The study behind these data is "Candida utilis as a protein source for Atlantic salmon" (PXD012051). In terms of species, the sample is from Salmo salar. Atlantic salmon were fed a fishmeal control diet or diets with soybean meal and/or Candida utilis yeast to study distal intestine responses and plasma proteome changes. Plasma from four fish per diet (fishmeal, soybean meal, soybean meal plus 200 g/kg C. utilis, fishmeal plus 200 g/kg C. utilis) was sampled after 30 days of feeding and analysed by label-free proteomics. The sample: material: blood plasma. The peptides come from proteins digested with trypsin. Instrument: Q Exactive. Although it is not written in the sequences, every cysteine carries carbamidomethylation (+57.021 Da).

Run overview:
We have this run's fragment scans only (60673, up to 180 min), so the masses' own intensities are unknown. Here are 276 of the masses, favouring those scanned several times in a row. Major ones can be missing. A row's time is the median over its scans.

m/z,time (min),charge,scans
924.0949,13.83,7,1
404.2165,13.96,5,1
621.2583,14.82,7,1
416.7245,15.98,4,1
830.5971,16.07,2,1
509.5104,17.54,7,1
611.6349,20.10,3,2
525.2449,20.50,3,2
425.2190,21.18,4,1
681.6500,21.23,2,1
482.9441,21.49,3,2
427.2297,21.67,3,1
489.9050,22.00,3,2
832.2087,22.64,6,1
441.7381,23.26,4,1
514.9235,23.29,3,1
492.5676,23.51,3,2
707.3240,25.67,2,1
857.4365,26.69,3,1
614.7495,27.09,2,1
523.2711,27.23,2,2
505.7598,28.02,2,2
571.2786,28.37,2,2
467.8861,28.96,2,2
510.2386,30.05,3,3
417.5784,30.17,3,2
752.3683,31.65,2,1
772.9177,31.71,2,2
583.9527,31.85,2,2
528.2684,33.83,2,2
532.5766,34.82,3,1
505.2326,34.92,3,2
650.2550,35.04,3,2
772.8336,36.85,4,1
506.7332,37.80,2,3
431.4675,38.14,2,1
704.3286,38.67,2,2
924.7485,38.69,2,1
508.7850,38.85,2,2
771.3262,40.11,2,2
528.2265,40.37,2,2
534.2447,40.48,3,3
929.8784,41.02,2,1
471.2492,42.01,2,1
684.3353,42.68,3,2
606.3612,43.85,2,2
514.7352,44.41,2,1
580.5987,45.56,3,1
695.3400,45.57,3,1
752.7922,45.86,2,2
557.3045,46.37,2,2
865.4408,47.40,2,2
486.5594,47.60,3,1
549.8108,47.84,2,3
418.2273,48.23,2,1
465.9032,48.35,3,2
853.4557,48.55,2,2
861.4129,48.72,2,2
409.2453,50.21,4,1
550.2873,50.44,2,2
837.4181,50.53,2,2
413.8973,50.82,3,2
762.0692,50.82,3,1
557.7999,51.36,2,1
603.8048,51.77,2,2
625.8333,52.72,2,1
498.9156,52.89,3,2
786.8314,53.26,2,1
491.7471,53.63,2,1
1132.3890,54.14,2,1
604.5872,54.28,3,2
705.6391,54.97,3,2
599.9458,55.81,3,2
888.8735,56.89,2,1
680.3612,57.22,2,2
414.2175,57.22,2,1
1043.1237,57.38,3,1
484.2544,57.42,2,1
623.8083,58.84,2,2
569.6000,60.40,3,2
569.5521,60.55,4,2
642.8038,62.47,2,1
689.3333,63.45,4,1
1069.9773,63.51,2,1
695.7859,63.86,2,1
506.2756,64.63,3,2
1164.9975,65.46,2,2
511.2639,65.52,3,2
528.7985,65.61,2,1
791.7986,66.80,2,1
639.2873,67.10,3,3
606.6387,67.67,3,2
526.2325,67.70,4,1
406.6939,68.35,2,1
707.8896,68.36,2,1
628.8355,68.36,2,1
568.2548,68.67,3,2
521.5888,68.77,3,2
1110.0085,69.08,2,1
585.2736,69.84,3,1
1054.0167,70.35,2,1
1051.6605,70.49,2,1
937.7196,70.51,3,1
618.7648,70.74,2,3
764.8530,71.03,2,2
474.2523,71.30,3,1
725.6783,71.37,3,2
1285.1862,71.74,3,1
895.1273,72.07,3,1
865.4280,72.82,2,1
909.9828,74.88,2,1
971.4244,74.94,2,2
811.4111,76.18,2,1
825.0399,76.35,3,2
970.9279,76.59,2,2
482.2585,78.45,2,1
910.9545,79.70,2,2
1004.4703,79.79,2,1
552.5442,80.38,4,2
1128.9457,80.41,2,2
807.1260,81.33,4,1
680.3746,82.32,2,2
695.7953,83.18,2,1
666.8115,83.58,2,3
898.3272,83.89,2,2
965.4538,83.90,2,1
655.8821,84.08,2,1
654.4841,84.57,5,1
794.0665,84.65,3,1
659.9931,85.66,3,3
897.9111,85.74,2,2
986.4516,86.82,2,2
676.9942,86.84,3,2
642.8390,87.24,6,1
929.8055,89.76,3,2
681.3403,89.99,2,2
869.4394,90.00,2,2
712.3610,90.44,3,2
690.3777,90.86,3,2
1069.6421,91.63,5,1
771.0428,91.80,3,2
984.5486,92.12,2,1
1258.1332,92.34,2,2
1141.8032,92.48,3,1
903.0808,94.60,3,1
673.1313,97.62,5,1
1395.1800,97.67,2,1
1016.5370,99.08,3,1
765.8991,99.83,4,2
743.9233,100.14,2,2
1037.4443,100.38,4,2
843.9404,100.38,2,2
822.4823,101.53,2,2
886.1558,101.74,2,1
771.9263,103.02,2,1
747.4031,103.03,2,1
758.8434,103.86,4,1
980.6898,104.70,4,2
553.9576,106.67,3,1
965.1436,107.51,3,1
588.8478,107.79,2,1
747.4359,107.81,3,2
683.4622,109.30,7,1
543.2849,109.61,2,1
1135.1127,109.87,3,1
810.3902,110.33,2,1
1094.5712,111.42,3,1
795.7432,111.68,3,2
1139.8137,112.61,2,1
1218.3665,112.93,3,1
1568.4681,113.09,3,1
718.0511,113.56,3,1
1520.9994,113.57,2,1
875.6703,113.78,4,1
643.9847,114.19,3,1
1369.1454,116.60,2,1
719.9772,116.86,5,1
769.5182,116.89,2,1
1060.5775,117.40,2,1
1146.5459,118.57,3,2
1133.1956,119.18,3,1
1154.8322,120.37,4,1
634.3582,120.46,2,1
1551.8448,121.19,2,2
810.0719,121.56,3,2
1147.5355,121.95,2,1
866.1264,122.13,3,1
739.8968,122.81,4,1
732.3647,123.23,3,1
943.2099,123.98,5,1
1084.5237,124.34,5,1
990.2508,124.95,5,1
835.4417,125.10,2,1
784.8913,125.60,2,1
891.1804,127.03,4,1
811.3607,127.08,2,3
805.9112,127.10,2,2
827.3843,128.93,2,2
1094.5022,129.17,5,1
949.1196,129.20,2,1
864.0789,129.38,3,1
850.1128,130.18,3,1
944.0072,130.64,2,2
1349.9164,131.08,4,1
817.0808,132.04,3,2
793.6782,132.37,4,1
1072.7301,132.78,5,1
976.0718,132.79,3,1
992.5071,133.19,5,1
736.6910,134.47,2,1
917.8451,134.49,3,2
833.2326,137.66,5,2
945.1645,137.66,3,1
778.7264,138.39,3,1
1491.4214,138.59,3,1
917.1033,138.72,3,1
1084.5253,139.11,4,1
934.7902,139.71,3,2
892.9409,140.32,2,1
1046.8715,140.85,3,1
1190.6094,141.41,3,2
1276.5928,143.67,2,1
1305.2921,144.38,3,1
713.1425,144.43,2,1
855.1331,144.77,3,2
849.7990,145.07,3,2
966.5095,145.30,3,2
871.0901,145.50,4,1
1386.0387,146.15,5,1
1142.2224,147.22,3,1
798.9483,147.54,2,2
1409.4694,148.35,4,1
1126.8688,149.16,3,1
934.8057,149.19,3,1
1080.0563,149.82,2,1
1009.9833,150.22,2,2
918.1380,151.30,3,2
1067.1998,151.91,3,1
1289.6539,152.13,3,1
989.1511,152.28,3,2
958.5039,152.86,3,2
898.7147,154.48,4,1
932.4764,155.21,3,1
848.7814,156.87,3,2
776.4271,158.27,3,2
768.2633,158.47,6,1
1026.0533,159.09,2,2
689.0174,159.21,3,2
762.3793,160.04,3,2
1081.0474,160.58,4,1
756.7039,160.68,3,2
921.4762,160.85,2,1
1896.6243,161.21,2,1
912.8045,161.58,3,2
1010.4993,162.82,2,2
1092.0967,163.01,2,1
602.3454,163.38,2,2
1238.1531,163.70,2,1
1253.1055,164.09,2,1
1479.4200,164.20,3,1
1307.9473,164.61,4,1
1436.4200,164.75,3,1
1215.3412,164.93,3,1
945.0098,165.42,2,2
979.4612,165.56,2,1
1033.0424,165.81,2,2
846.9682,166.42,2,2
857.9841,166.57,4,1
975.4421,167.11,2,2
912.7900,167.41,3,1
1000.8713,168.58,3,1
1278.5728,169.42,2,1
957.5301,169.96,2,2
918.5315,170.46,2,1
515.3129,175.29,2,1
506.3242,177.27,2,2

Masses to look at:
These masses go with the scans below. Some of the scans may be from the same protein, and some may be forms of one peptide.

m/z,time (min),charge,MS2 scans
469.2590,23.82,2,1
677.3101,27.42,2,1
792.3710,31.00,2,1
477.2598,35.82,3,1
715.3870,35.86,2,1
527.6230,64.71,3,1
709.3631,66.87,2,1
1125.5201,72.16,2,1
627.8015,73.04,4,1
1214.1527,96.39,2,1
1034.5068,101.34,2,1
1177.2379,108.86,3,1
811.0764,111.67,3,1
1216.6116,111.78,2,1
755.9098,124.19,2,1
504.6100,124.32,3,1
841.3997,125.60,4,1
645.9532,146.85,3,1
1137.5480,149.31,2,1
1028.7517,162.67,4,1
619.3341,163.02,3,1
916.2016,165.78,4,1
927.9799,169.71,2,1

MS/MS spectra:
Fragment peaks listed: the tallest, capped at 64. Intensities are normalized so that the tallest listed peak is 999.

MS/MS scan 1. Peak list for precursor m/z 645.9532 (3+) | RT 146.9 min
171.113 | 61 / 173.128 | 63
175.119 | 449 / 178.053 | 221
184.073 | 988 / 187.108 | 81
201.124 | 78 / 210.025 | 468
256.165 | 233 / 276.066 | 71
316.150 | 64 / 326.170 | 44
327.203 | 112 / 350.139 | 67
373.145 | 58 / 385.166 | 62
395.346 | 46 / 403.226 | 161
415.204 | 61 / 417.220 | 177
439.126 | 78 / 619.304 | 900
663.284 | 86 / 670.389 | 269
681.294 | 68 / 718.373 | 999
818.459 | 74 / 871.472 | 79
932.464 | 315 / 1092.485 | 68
Potential peptides:
1. MSISDFYCDVVSELDR (prob. 0.90)
Ions assigned: 718.373 is y6, 619.304 is y5, 175.119 is y1, 932.464 is y8, 403.226 is y3, 663.284 is b6-H2O, 187.108 is VS internal, 439.126 is YCD internal, 201.124 is SI internal, 276.066 is CD internal, 1092.485 is y9, 681.294 is b6, 316.150 is ISD internal, 173.128 is SI-CO internal

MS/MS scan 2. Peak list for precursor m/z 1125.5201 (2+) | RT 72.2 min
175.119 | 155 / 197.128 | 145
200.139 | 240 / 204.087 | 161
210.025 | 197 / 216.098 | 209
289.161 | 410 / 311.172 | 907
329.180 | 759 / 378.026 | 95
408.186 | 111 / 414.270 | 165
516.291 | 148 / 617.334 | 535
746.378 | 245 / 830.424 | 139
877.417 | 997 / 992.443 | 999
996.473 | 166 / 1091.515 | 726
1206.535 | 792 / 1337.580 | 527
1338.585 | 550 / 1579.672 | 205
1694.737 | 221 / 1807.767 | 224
Potential peptides:
1. ITNINNNQMDVDMETNINR isolated at M+1 (prob. 0.99)
Ions assigned: 992.443 is y8, 877.417 is y7, 311.172 is b3-H2O, 1206.535 is y10, 329.180 is b3, 1091.515 is y9, 1338.585 is y11 M+1, 617.334 is y5, 1337.580 is y11, 289.161 is y2, 746.378 is y6, 1807.767 is y15, 216.098 is TN internal, 1579.672 is y13, 175.119 is y1, 516.291 is y4, 197.128 is b2-H2O

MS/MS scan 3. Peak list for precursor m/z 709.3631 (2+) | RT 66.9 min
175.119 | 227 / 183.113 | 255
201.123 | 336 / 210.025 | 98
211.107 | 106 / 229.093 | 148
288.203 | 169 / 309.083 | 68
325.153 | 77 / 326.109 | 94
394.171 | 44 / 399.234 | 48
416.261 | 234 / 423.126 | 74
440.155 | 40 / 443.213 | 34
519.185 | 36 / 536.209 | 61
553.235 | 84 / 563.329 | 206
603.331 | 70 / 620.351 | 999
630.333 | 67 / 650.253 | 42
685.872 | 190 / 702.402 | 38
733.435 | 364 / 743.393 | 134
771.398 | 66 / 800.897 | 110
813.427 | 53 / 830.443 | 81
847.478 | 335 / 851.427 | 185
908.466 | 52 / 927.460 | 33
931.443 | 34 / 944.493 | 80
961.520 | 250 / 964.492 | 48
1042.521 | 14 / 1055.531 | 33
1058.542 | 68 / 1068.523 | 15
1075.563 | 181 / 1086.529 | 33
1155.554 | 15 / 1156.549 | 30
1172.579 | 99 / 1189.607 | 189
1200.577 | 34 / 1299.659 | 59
Potential peptides:
1. EVNNNNLGFQLR (prob. 0.99)
Ions assigned: 620.351 is y5, 733.435 is y6, 201.123 is a2, 847.478 is y7, 961.520 is y8, 416.261 is y3, 175.119 is y1, 563.329 is y4, 1189.607 is y10, 1075.563 is y9, 288.203 is y2, 229.093 is NN internal, 211.107 is b2-H2O, 1172.579 is y10-NH3, 553.235 is b5-H2O, 830.443 is y7-NH3, 944.493 is y8-NH3, 325.153 is b3-H2O, 1058.542 is y9-NH3, 399.234 is y3-NH3

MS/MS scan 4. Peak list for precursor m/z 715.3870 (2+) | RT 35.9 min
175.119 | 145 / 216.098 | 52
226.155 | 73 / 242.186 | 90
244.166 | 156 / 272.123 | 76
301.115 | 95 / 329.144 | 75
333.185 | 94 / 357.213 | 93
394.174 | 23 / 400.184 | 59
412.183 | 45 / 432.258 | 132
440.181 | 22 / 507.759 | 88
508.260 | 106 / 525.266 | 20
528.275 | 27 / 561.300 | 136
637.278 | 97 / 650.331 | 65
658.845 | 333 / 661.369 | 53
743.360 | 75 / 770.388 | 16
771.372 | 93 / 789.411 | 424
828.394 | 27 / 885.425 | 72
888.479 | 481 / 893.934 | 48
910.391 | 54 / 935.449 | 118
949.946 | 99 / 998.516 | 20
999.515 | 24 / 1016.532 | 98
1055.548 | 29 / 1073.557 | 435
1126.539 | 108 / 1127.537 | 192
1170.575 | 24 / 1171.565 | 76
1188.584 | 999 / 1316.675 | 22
Potential peptides:
1. IKDGQVEVEVASR (prob. 0.99)
Ions assigned: 1188.584 is y11, 888.479 is y8, 1073.557 is y10, 789.411 is y7, 658.845 is y12 2+, 175.119 is y1, 561.300 is y5, 432.258 is y4, 1016.532 is y9, 301.115 is DGQ internal, 333.185 is y3, 357.213 is b3, 242.186 is b2, 1171.565 is y11-NH3, 650.331 is y12-NH3 2+, 400.184 is DGQV internal, 1055.548 is y10-H2O, 528.275 is y10-H2O 2+, 999.515 is y9-NH3, 1170.575 is y11-H2O, 1316.675 is y12, 525.266 is b5-NH3, 998.516 is b9

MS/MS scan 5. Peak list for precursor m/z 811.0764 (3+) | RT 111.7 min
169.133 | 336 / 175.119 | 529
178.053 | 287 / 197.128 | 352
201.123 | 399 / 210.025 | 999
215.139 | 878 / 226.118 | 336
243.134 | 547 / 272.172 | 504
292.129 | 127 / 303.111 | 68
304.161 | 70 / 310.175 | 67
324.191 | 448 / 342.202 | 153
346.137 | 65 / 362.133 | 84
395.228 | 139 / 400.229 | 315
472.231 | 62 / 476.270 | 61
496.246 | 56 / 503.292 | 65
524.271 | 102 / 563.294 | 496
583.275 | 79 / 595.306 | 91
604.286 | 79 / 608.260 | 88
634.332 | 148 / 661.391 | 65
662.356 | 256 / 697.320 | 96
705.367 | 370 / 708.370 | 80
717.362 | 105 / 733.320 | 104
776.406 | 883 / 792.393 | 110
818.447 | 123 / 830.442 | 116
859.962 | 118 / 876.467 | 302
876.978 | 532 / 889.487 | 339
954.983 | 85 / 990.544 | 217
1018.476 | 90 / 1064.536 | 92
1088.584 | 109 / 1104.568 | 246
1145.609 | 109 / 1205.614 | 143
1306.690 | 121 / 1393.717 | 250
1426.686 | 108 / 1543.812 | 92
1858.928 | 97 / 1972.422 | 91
Potential peptides:
1. EIVAYDTFVSTTNTLNVYQPR (prob. 0.99)
Ions assigned: 776.406 is y6, 215.139 is a2, 243.134 is b2, 175.119 is y1, 272.172 is y2, 563.294 is y4, 324.191 is b3-H2O, 889.487 is y7, 226.118 is QP internal, 400.229 is y3, 662.356 is y5, 1393.717 is y12, 1104.568 is y9, 990.544 is y8, 342.202 is b3, 1205.614 is y10, 395.228 is b4-H2O, 292.129 is YQ internal, 1306.690 is y11, 792.393 is b7

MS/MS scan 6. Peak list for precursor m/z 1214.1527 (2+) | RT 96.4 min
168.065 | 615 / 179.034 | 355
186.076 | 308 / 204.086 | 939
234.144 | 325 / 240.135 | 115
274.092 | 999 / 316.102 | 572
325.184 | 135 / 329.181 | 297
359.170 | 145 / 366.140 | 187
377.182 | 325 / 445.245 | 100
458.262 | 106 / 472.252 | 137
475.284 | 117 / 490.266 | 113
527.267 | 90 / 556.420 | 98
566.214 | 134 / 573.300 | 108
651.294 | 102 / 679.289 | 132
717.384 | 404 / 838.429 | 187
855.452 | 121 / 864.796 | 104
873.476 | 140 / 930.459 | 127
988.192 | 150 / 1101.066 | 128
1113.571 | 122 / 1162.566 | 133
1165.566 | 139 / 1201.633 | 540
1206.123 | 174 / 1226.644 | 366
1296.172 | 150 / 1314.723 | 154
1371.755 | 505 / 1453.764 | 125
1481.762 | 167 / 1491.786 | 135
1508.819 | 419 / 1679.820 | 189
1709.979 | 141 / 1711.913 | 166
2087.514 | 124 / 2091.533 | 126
Potential peptides:
1. GAFTLTQSLHGLGGLTGVNQQISK (prob. 0.90)
Ions assigned: 1201.633 is y12, 1371.755 is y14, 1508.819 is y15, 717.384 is y6, 1226.644 is b12, 377.182 is b4, 234.144 is y2, 329.181 is QSL internal, 1314.723 is y13, 359.170 is b4-H2O, 873.476 is y8, 472.252 is b5-H2O, 1491.786 is y15-NH3, 1453.764 is b15, 1113.571 is b11, 855.452 is y8-H2O, 475.284 is y4, 490.266 is b5, 573.300 is b6-H2O, 458.262 is y4-NH3

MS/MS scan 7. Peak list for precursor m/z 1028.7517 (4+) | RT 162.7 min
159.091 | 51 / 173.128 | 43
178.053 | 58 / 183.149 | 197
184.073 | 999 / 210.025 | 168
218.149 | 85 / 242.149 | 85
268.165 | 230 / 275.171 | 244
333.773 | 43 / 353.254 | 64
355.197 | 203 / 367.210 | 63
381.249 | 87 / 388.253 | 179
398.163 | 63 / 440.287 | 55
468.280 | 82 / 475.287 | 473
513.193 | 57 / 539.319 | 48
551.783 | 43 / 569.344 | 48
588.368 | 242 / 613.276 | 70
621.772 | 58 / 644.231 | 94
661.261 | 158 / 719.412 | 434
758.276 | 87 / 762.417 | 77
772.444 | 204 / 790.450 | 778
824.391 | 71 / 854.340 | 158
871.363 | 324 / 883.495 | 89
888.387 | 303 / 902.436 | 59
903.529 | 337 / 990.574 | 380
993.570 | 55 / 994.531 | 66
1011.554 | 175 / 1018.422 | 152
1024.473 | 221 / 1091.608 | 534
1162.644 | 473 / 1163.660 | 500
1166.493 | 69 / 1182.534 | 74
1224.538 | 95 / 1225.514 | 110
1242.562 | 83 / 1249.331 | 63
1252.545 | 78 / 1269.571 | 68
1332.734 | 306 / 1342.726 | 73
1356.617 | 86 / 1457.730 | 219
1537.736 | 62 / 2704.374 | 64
Potential peptides:
1. EYRDLFAEMSIEQLN(+0.98)ADIQSWIDSMIQSINAIHTK isolated at M+1 (prob. 0.25)
2. EYRDLFAEMSIEQLNADIQSWIDSMIQSINAIHTK isolated at M+2 (prob. 0.20)
3. EYRDLFAEMSIEQ(+0.98)LNADIQSWIDSMIQSINAIHTK isolated at M+1 (prob. 0.05)
4. EYRDLFAEMSIEQLNADIQ(+0.98)SWIDSMIQSINAIHTK isolated at M+1 (prob. 0.05)
The extra dalton could be deamidation or an isotope peak.
Ions assigned, taking the likeliest candidate: 1024.473 is b8, 1457.730 is y13, 1011.554 is y9, 1225.514 is b10-NH3, 1224.538 is b10-H2O, 883.495 is y8, 1242.562 is b10, 1342.726 is y12, 824.391 is b6, 613.276 is b10-NH3 2+, 994.531 is y9-NH3, 367.210 is y3-H2O, 621.772 is b10 2+, 159.091 is imm(W), 569.344 is y5

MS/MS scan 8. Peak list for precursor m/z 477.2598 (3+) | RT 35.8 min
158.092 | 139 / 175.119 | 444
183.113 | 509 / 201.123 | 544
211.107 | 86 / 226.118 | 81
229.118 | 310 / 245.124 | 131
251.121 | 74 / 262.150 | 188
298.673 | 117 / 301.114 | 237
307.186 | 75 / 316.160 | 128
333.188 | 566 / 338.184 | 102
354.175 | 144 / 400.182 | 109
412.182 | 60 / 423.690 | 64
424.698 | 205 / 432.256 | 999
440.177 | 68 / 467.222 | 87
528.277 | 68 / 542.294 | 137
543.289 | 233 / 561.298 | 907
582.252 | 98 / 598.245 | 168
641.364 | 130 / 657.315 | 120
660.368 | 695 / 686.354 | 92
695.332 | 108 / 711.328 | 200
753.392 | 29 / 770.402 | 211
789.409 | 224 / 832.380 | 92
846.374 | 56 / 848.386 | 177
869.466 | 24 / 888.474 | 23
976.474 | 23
The same neutral mass as scan 4, in a different charge state and at about the same time. Recurring here: that scan's y1, y3, y4, y5, y7 and y8.
Potential peptides:
1. IKDGQVEVEVASR (prob. 0.99)
Ions assigned: 432.256 is y4, 561.298 is y5, 660.368 is y6, 333.188 is y3, 201.123 is VE-CO internal, 175.119 is y1, 229.118 is VE internal, 301.114 is DGQ internal, 543.289 is y5-H2O, 789.409 is y7, 770.402 is b7, 262.150 is y2, 158.092 is y1-NH3, 542.294 is b5, 245.124 is y2-NH3, 641.364 is b6, 316.160 is y3-NH3, 400.182 is DGQV internal, 211.107 is VE-H2O internal, 528.277 is y10-H2O 2+, 869.466 is b8, 888.474 is y8

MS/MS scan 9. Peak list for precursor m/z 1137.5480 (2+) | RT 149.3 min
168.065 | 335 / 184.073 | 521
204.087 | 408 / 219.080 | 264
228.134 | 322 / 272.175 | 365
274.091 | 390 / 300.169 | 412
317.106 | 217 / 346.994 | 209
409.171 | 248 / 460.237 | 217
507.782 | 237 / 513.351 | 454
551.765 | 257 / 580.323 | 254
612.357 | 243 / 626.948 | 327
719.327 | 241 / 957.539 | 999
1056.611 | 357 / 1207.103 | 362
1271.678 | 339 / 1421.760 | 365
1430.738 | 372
Relative to scan 1, this peptide measures about 338.24 Da heavier. Moved by the same mass: that scan's y1 to 513.351 (y4 here), y5 to 957.539 (y8 here), y6 to 1056.611 (y9 here), y9 to 1430.738 (y12 here).
Potential peptides:
1. MSISDFYCDVVSELDRLPK (prob. 0.90)
Ions assigned: 957.539 is y8, 513.351 is y4, 1430.738 is y12, 1056.611 is y9, 219.080 is b2

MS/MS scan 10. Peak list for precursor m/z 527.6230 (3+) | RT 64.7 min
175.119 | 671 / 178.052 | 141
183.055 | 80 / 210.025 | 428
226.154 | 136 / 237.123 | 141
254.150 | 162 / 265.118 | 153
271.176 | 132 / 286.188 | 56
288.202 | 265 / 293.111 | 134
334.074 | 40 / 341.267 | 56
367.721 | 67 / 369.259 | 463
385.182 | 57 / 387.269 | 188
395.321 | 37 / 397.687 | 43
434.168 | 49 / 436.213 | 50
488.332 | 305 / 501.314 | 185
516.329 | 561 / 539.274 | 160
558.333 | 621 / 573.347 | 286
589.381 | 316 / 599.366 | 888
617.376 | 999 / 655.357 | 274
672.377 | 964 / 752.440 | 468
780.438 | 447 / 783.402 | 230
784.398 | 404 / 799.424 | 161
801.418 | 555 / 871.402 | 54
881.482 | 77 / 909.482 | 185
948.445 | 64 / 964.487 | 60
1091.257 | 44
Potential peptides:
1. RVLFTYENGNVLR (prob. 0.99)
Ions assigned: 617.376 is b5, 672.377 is y6, 599.366 is b5-H2O, 175.119 is y1, 558.333 is y5, 516.329 is b4, 801.418 is y7, 752.440 is a6, 369.259 is b3, 780.438 is b6, 784.398 is y7-NH3, 589.381 is a5, 488.332 is a4, 655.357 is y6-NH3, 288.202 is y2, 783.402 is y7-H2O, 387.269 is y3, 501.314 is y4, 909.482 is b7, 265.118 is TY internal, 237.123 is TY-CO internal, 293.111 is YE internal, 271.176 is y2-NH3, 881.482 is a7, 964.487 is y8, 385.182 is NGNV internal, 341.267 is a3

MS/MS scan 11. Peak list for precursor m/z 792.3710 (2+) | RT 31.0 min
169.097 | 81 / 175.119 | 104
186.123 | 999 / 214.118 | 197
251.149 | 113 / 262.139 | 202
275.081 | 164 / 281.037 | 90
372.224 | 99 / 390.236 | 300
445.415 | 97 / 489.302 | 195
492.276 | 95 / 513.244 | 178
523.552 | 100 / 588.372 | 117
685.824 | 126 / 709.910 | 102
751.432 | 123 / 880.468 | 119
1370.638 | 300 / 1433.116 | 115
Potential peptides:
1. NVCNSEEYVVKDK (prob. 0.99)
Ions assigned: 186.123 is a2, 390.236 is y3, 1370.638 is y11, 262.139 is y2, 214.118 is b2, 489.302 is y4, 275.081 is CN internal, 685.824 is y11 2+, 751.432 is y6, 880.468 is y7, 588.372 is y5, 372.224 is y3-H2O

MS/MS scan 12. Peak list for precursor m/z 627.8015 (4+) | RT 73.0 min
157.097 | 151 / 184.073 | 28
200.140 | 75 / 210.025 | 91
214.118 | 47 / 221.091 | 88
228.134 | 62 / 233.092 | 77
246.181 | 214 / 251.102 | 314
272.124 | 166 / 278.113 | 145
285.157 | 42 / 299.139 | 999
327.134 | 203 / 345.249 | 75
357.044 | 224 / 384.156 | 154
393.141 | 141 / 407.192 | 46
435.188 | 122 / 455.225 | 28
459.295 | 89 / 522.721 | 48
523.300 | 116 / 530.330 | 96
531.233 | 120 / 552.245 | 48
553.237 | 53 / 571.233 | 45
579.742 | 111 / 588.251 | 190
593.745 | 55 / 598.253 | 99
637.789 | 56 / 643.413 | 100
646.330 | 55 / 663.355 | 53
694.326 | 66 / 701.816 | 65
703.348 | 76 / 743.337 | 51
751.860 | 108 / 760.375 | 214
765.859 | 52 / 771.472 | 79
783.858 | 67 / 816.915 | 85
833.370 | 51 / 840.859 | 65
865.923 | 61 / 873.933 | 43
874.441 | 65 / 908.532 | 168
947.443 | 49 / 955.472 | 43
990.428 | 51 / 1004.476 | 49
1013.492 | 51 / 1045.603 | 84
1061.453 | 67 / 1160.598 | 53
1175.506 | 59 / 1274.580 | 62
Potential peptides:
1. YYGVDYNINNMDHHQLANVVK isolated at M+1 (prob. 0.99)
Ions assigned: 299.139 is a2, 246.181 is y2, 760.375 is y13 2+, 327.134 is b2, 908.532 is y8, 272.124 is GVD internal, 384.156 is b3, 157.097 is GV internal, 278.113 is YN internal, 393.141 is DYN internal, 435.188 is YGVD internal, 523.300 is y9 2+, 751.860 is y13-NH3 2+, 643.413 is y6, 598.253 is b5, 530.330 is y5, 459.295 is y4, 221.091 is YG internal, 816.915 is y14 2+, 771.472 is y7, 703.348 is y12 2+, 200.140 is NI-CO internal, 345.249 is y3, 874.441 is y15 2+ M+1, 228.134 is NI internal, 646.330 is y11 2+, 1004.476 is y17-NH3 2+, 214.118 is NV internal, 873.933 is y15 2+, 955.472 is y16 2+, 285.157 is ANV internal

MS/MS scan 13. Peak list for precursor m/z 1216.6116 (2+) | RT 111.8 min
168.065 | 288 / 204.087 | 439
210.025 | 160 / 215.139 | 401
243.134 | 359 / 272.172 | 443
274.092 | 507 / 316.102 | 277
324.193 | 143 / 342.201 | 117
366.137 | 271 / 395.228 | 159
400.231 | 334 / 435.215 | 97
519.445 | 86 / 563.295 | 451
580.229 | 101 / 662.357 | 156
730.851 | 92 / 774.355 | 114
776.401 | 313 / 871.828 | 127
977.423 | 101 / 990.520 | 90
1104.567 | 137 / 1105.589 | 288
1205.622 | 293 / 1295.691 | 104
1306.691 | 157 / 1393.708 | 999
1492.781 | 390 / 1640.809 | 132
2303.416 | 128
Potential peptides:
1. EIVAYDTFVSTTNTLNVYQPR isolated at M+1 (prob. 0.99)
Ions assigned: 1393.708 is y12, 563.295 is y4, 272.172 is y2, 215.139 is a2, 1492.781 is y13, 243.134 is b2, 400.231 is y3, 776.401 is y6, 1205.622 is y10, 395.228 is b4-H2O, 1306.691 is y11, 662.357 is y5, 324.193 is b3-H2O, 1104.567 is y9, 342.201 is b3, 774.355 is b7-H2O, 990.520 is y8

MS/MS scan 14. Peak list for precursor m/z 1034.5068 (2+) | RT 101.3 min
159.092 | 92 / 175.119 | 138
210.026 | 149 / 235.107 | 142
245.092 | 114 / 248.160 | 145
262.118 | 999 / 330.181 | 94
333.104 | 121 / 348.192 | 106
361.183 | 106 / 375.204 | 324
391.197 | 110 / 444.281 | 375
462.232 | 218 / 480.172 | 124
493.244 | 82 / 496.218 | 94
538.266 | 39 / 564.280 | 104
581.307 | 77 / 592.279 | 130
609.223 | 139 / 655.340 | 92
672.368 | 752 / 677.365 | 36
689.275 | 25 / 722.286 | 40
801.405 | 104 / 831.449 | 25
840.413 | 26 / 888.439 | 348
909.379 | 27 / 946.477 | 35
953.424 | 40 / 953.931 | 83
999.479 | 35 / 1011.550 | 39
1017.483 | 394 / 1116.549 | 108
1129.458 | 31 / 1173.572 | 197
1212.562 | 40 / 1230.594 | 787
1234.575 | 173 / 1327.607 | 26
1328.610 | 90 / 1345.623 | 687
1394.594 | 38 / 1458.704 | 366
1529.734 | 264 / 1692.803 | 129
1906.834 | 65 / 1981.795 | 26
Potential peptides: no confident match

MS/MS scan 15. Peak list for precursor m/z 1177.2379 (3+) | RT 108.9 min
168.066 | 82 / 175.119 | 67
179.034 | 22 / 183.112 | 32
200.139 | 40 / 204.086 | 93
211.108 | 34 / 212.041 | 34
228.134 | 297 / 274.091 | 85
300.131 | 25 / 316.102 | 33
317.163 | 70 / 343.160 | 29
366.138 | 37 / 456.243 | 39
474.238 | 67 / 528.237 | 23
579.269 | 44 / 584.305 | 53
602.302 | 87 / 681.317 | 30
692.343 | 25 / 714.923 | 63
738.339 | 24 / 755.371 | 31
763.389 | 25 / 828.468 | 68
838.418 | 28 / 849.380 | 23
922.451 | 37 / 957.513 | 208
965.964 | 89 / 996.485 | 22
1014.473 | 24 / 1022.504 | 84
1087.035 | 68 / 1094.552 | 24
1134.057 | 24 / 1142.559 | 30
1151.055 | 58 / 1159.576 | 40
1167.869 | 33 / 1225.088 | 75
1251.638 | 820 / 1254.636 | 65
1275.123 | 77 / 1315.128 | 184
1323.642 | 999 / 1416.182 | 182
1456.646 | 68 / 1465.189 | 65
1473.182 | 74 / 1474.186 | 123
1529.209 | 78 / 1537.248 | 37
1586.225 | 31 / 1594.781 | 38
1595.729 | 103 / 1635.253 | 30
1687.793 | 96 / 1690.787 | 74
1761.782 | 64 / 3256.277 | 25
Potential peptides:
1. LNIDQNGQPTFQELSRPNWMSDELIQNANR isolated at M+1 (prob. 0.99)
Ions assigned: 1323.642 is y22 2+, 228.134 is b2, 957.513 is y8, 1315.128 is y22-NH3 2+, 1416.182 is y24 2+, 1687.793 is y14, 965.964 is y16 2+, 602.302 is y5, 1022.504 is y17 2+, 1275.123 is y21 2+, 1473.182 is y25 2+, 1087.035 is y18 2+, 828.468 is y7, 474.238 is y4, 175.119 is y1, 1151.055 is y19 2+, 584.305 is b5, 200.139 is a2, 1159.576 is y10, 456.243 is b4, 922.451 is y15 2+, 1537.248 is y26 2+, 211.108 is b2-NH3, 1586.225 is y27-NH3 2+, 755.371 is b7, 681.317 is b6-NH3, 1142.559 is y10-NH3, 343.160 is NID internal, 300.131 is QNG internal, 738.339 is b7-NH3

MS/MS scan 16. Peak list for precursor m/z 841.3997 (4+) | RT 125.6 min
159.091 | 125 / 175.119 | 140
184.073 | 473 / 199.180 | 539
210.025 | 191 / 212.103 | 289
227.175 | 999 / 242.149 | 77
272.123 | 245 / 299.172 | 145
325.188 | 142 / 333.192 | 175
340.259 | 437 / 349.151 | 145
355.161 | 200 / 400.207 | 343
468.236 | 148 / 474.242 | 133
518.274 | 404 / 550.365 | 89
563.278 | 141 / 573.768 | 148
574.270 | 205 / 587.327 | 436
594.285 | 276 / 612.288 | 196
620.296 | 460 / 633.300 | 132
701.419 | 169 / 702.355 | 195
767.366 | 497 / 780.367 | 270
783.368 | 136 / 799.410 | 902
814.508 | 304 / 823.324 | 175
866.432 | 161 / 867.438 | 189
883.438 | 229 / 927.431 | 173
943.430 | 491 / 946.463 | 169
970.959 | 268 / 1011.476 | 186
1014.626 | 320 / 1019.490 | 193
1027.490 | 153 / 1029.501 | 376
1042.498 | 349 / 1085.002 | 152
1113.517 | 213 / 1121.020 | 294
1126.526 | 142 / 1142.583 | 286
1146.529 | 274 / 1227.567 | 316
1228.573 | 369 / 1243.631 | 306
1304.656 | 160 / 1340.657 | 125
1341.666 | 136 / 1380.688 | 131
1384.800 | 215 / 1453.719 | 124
Potential peptides:
1. FSNFPEQLFFQNYEQHGLTSFPDLNQGR isolated at M+2 (prob. 0.60)
2. FSNFPEQLFFQN(+0.98)YEQHGLTSFPDLNQGR isolated at M+1 (prob. 0.15)
3. FSNFPEQLFFQNYEQ(+0.98)HGLTSFPDLNQGR isolated at M+1 (prob. 0.05)
4. FSNFPEQLFFQ(+0.98)NYEQHGLTSFPDLNQGR isolated at M+1 (prob. 0.05)
The extra dalton could be deamidation or an isotope peak.
Ions assigned, taking the likeliest candidate: 799.410 is y7, 587.327 is y5, 400.207 is y7 2+, 702.355 is y6, 946.463 is y8, 1304.656 is y12, 349.151 is b3, 175.119 is y1, 474.242 is y4

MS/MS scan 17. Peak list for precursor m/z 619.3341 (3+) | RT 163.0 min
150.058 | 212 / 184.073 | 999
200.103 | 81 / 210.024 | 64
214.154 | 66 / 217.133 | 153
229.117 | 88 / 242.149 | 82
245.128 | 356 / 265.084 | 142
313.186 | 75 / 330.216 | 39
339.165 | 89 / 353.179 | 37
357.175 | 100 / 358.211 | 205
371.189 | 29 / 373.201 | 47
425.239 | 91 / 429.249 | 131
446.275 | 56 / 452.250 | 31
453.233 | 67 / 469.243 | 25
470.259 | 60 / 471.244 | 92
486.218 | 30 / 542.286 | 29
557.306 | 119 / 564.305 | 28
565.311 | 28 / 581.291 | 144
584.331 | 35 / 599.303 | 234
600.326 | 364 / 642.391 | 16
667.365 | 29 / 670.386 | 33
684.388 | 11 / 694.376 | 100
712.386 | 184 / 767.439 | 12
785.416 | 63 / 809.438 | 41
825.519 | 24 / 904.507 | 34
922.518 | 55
Potential peptides:
1. QIDIEIPIPFIAQLDM (prob. 0.99)
Ions assigned: 599.303 is b5, 150.058 is y1, 358.211 is IPF internal, 712.386 is b6, 581.291 is b5-H2O, 265.084 is y2, 429.249 is PFIA internal, 557.306 is PFIAQ internal, 694.376 is b6-H2O, 357.175 is b3, 471.244 is IDIE internal, 339.165 is b3-H2O, 242.149 is b2, 313.186 is IAQ internal, 453.233 is b4-NH3, 214.154 is a2, 470.259 is b4, 922.518 is b8, 809.438 is b7, 904.507 is b8-H2O, 670.386 is PFIAQL internal, 452.250 is b4-H2O, 684.388 is a6

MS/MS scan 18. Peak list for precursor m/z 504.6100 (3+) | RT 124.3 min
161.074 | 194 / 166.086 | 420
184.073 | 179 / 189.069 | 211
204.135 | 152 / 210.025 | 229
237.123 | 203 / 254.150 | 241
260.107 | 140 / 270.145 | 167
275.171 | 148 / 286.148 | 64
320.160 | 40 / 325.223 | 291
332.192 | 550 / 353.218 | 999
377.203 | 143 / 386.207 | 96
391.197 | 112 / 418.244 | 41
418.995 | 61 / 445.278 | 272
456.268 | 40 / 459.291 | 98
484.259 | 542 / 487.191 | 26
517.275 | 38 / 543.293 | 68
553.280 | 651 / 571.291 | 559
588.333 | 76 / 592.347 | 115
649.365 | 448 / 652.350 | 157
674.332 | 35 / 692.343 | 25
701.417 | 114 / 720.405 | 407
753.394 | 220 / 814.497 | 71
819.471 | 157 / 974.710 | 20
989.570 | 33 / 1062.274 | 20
Potential peptides:
1. GMAVYGIVAGFIGAGK isolated at M+1 (prob. 0.99)
Ions assigned: 332.192 is y4, 649.365 is y7, 720.405 is y8, 445.278 is y5, 189.069 is b2, 161.074 is a2, 819.471 is y9, 204.135 is y2, 275.171 is y3, 260.107 is b3, 592.347 is y6, 391.197 is AVYG internal, 320.160 is VYG internal, 674.332 is b7-H2O, 989.570 is y11, 692.343 is b7

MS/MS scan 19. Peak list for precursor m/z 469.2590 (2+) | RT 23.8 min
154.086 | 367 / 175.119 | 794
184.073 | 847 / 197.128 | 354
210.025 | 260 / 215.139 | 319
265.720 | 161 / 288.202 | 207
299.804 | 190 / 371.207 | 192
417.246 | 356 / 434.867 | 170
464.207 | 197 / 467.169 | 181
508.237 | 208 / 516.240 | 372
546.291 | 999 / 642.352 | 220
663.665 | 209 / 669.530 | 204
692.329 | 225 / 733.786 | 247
Potential peptides: no confident match

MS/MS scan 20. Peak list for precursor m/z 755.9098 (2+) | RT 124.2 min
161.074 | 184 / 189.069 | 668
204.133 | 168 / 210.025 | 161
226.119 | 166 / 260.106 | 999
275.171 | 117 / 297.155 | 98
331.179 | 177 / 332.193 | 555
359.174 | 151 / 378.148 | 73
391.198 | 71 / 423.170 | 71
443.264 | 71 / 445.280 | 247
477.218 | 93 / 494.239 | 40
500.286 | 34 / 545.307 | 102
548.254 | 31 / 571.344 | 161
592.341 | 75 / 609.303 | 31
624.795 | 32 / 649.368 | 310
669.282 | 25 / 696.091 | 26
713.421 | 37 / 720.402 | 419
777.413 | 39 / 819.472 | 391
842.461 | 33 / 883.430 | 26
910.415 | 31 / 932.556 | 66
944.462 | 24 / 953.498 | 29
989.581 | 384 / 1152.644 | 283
Potential peptides:
1. GMAVYGIVAGFIGAGK (prob. 0.99)
Ions assigned: 260.106 is b3, 189.069 is b2, 332.193 is y4, 720.402 is y8, 819.472 is y9, 989.581 is y11, 649.368 is y7, 1152.644 is y12, 445.280 is y5, 161.074 is a2, 331.179 is a4, 204.133 is y2, 359.174 is b4, 275.171 is y3, 592.341 is y6, 391.198 is AVYG internal, 932.556 is y10

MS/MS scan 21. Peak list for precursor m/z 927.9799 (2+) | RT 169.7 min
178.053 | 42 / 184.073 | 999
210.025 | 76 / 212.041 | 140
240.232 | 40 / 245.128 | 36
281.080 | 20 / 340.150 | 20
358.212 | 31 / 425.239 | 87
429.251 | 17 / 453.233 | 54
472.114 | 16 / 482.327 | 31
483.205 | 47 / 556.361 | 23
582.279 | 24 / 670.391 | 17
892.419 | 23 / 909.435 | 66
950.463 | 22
Potential peptides:
1. (-17.03)-QIDIEIPIPFIAQLDM(+15.99) (prob. 0.90)
Ions assigned: 425.239 is a4, 453.233 is b4, 582.279 is b5, 950.463 is y8, 281.080 is y2, 340.150 is b3

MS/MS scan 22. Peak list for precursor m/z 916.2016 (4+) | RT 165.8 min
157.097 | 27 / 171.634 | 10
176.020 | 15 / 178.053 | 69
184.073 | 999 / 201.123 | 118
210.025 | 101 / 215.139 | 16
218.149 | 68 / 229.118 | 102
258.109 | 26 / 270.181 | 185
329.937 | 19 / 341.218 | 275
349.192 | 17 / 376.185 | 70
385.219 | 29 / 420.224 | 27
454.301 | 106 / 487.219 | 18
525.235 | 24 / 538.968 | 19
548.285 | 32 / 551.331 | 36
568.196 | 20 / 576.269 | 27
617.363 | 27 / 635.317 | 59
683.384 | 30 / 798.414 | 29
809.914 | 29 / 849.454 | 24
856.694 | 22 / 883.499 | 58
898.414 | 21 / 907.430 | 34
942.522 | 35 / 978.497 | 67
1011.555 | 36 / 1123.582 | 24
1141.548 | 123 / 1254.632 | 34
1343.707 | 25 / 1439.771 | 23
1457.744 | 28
Potential peptides:
1. DLFAEMSIEQLNADIQSWIDSMIQSINAIHTK (prob. 0.90)
Ions assigned: 201.123 is a2, 229.118 is b2, 376.185 is b3, 883.499 is y8, 1011.555 is y9, 551.331 is y5-H2O, 907.430 is b8, 683.384 is y6, 385.219 is y3, 1457.744 is y13, 576.269 is b5

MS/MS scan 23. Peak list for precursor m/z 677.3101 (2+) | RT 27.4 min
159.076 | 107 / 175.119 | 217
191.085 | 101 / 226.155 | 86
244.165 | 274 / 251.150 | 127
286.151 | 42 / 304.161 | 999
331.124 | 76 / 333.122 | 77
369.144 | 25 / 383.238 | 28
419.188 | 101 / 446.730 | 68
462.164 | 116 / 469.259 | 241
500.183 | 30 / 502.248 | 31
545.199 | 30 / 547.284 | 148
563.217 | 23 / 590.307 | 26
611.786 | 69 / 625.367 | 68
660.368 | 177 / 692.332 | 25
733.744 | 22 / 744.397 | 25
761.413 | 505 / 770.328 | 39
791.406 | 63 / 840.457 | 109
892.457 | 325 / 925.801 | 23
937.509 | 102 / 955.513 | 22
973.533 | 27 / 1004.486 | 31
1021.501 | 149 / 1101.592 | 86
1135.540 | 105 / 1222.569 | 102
Potential peptides:
1. MSNEMTIKDER (prob. 0.99)
Ions assigned: 304.161 is y2, 761.413 is y6, 892.457 is y7, 175.119 is y1, 660.368 is y5, 1021.501 is y8, 547.284 is y4, 462.164 is b4, 1135.540 is y9, 1222.569 is y10, 191.085 is a2, 419.188 is y3, 333.122 is b3, 331.124 is SNE internal, 611.786 is y10 2+, 446.730 is y7 2+, 286.151 is y2-H2O, 502.248 is y8-H2O 2+

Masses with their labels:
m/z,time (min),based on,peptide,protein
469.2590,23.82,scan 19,unknown,-
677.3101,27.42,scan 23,MSNEMTIKDER,Uncharacterized protein (A0ABM3CXL7)
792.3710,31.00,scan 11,NVCNSEEYVVKDK,Uncharacterized protein (A0ABM3CXL7)
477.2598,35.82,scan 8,IKDGQVEVEVASR,Uncharacterized protein (A0ABM3CXL7)
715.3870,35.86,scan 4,IKDGQVEVEVASR,Uncharacterized protein (A0ABM3CXL7)
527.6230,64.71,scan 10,RVLFTYENGNVLR,Uncharacterized protein (A0ABM3CXL7)
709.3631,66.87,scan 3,EVNNNNLGFQLR,Uncharacterized protein (A0ABM3CXL7)
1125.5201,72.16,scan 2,ITNINNNQMDVDMETNINR isolated at M+1,Uncharacterized protein (A0ABM3CXL7)
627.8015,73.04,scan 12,YYGVDYNINNMDHHQLANVVK isolated at M+1,Uncharacterized protein (A0ABM3CXL7)
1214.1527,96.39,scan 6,GAFTLTQSLHGLGGLTGVNQQISK,Uncharacterized protein (A0ABM3CXL7)
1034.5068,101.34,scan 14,unknown,-
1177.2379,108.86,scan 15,LNIDQNGQPTFQELSRPNWMSDELIQNANR isolated at M+1,Uncharacterized protein (A0ABM3CXL7)
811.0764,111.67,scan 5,EIVAYDTFVSTTNTLNVYQPR,Uncharacterized protein (A0ABM3CXL7)
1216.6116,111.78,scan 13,EIVAYDTFVSTTNTLNVYQPR isolated at M+1,Uncharacterized protein (A0ABM3CXL7)
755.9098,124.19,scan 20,GMAVYGIVAGFIGAGK,Uncharacterized protein (A0ABM3CXL7)
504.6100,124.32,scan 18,GMAVYGIVAGFIGAGK isolated at M+1,Uncharacterized protein (A0ABM3CXL7)
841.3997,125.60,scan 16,FSNFPEQLFFQNYEQHGLTSFPDLNQGR isolated at M+2 (uncertain),Uncharacterized protein (A0ABM3CXL7)
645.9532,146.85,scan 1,MSISDFYCDVVSELDR,Uncharacterized protein (A0ABM3CXL7)
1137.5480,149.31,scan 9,MSISDFYCDVVSELDRLPK,Uncharacterized protein (A0ABM3CXL7)
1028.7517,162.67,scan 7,EYRDLFAEMSIEQLN(+0.98)ADIQSWIDSMIQSINAIHTK isolated at M+1 (only a guess),"Apolipoprotein B-100 (A0A1S3M854), if the peptide is right"
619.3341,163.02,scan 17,QIDIEIPIPFIAQLDM,Apolipoprotein B-100 (A0A1S3M854)
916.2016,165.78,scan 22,DLFAEMSIEQLNADIQSWIDSMIQSINAIHTK,Apolipoprotein B-100 (A0A1S3M854)
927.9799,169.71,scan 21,(-17.03)-QIDIEIPIPFIAQLDM(+15.99),Apolipoprotein B-100 (A0A1S3M854)

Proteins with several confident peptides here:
- Scans 1, 2, 3, 4, 5, 6, 8, 9, 10, 11, 12, 13, 15, 16, 18, 20 and 23: 14 peptides of Uncharacterized protein (LOC106570873, A0ABM3CXL7). These scans cover residues 80-109, 132-152, 187-271, 277-295, 322-334, 338-350, 399-414, 424-447 and 567-585 of its 2626 residues.
- Scans 17, 21 and 22: 2 peptides of Apolipoprotein B-100 (LOC106571178, A0A1S3M854). These scans cover residues 3245-3276 and 3298-3313 of its 3313 residues. Scan 7 may belong here too.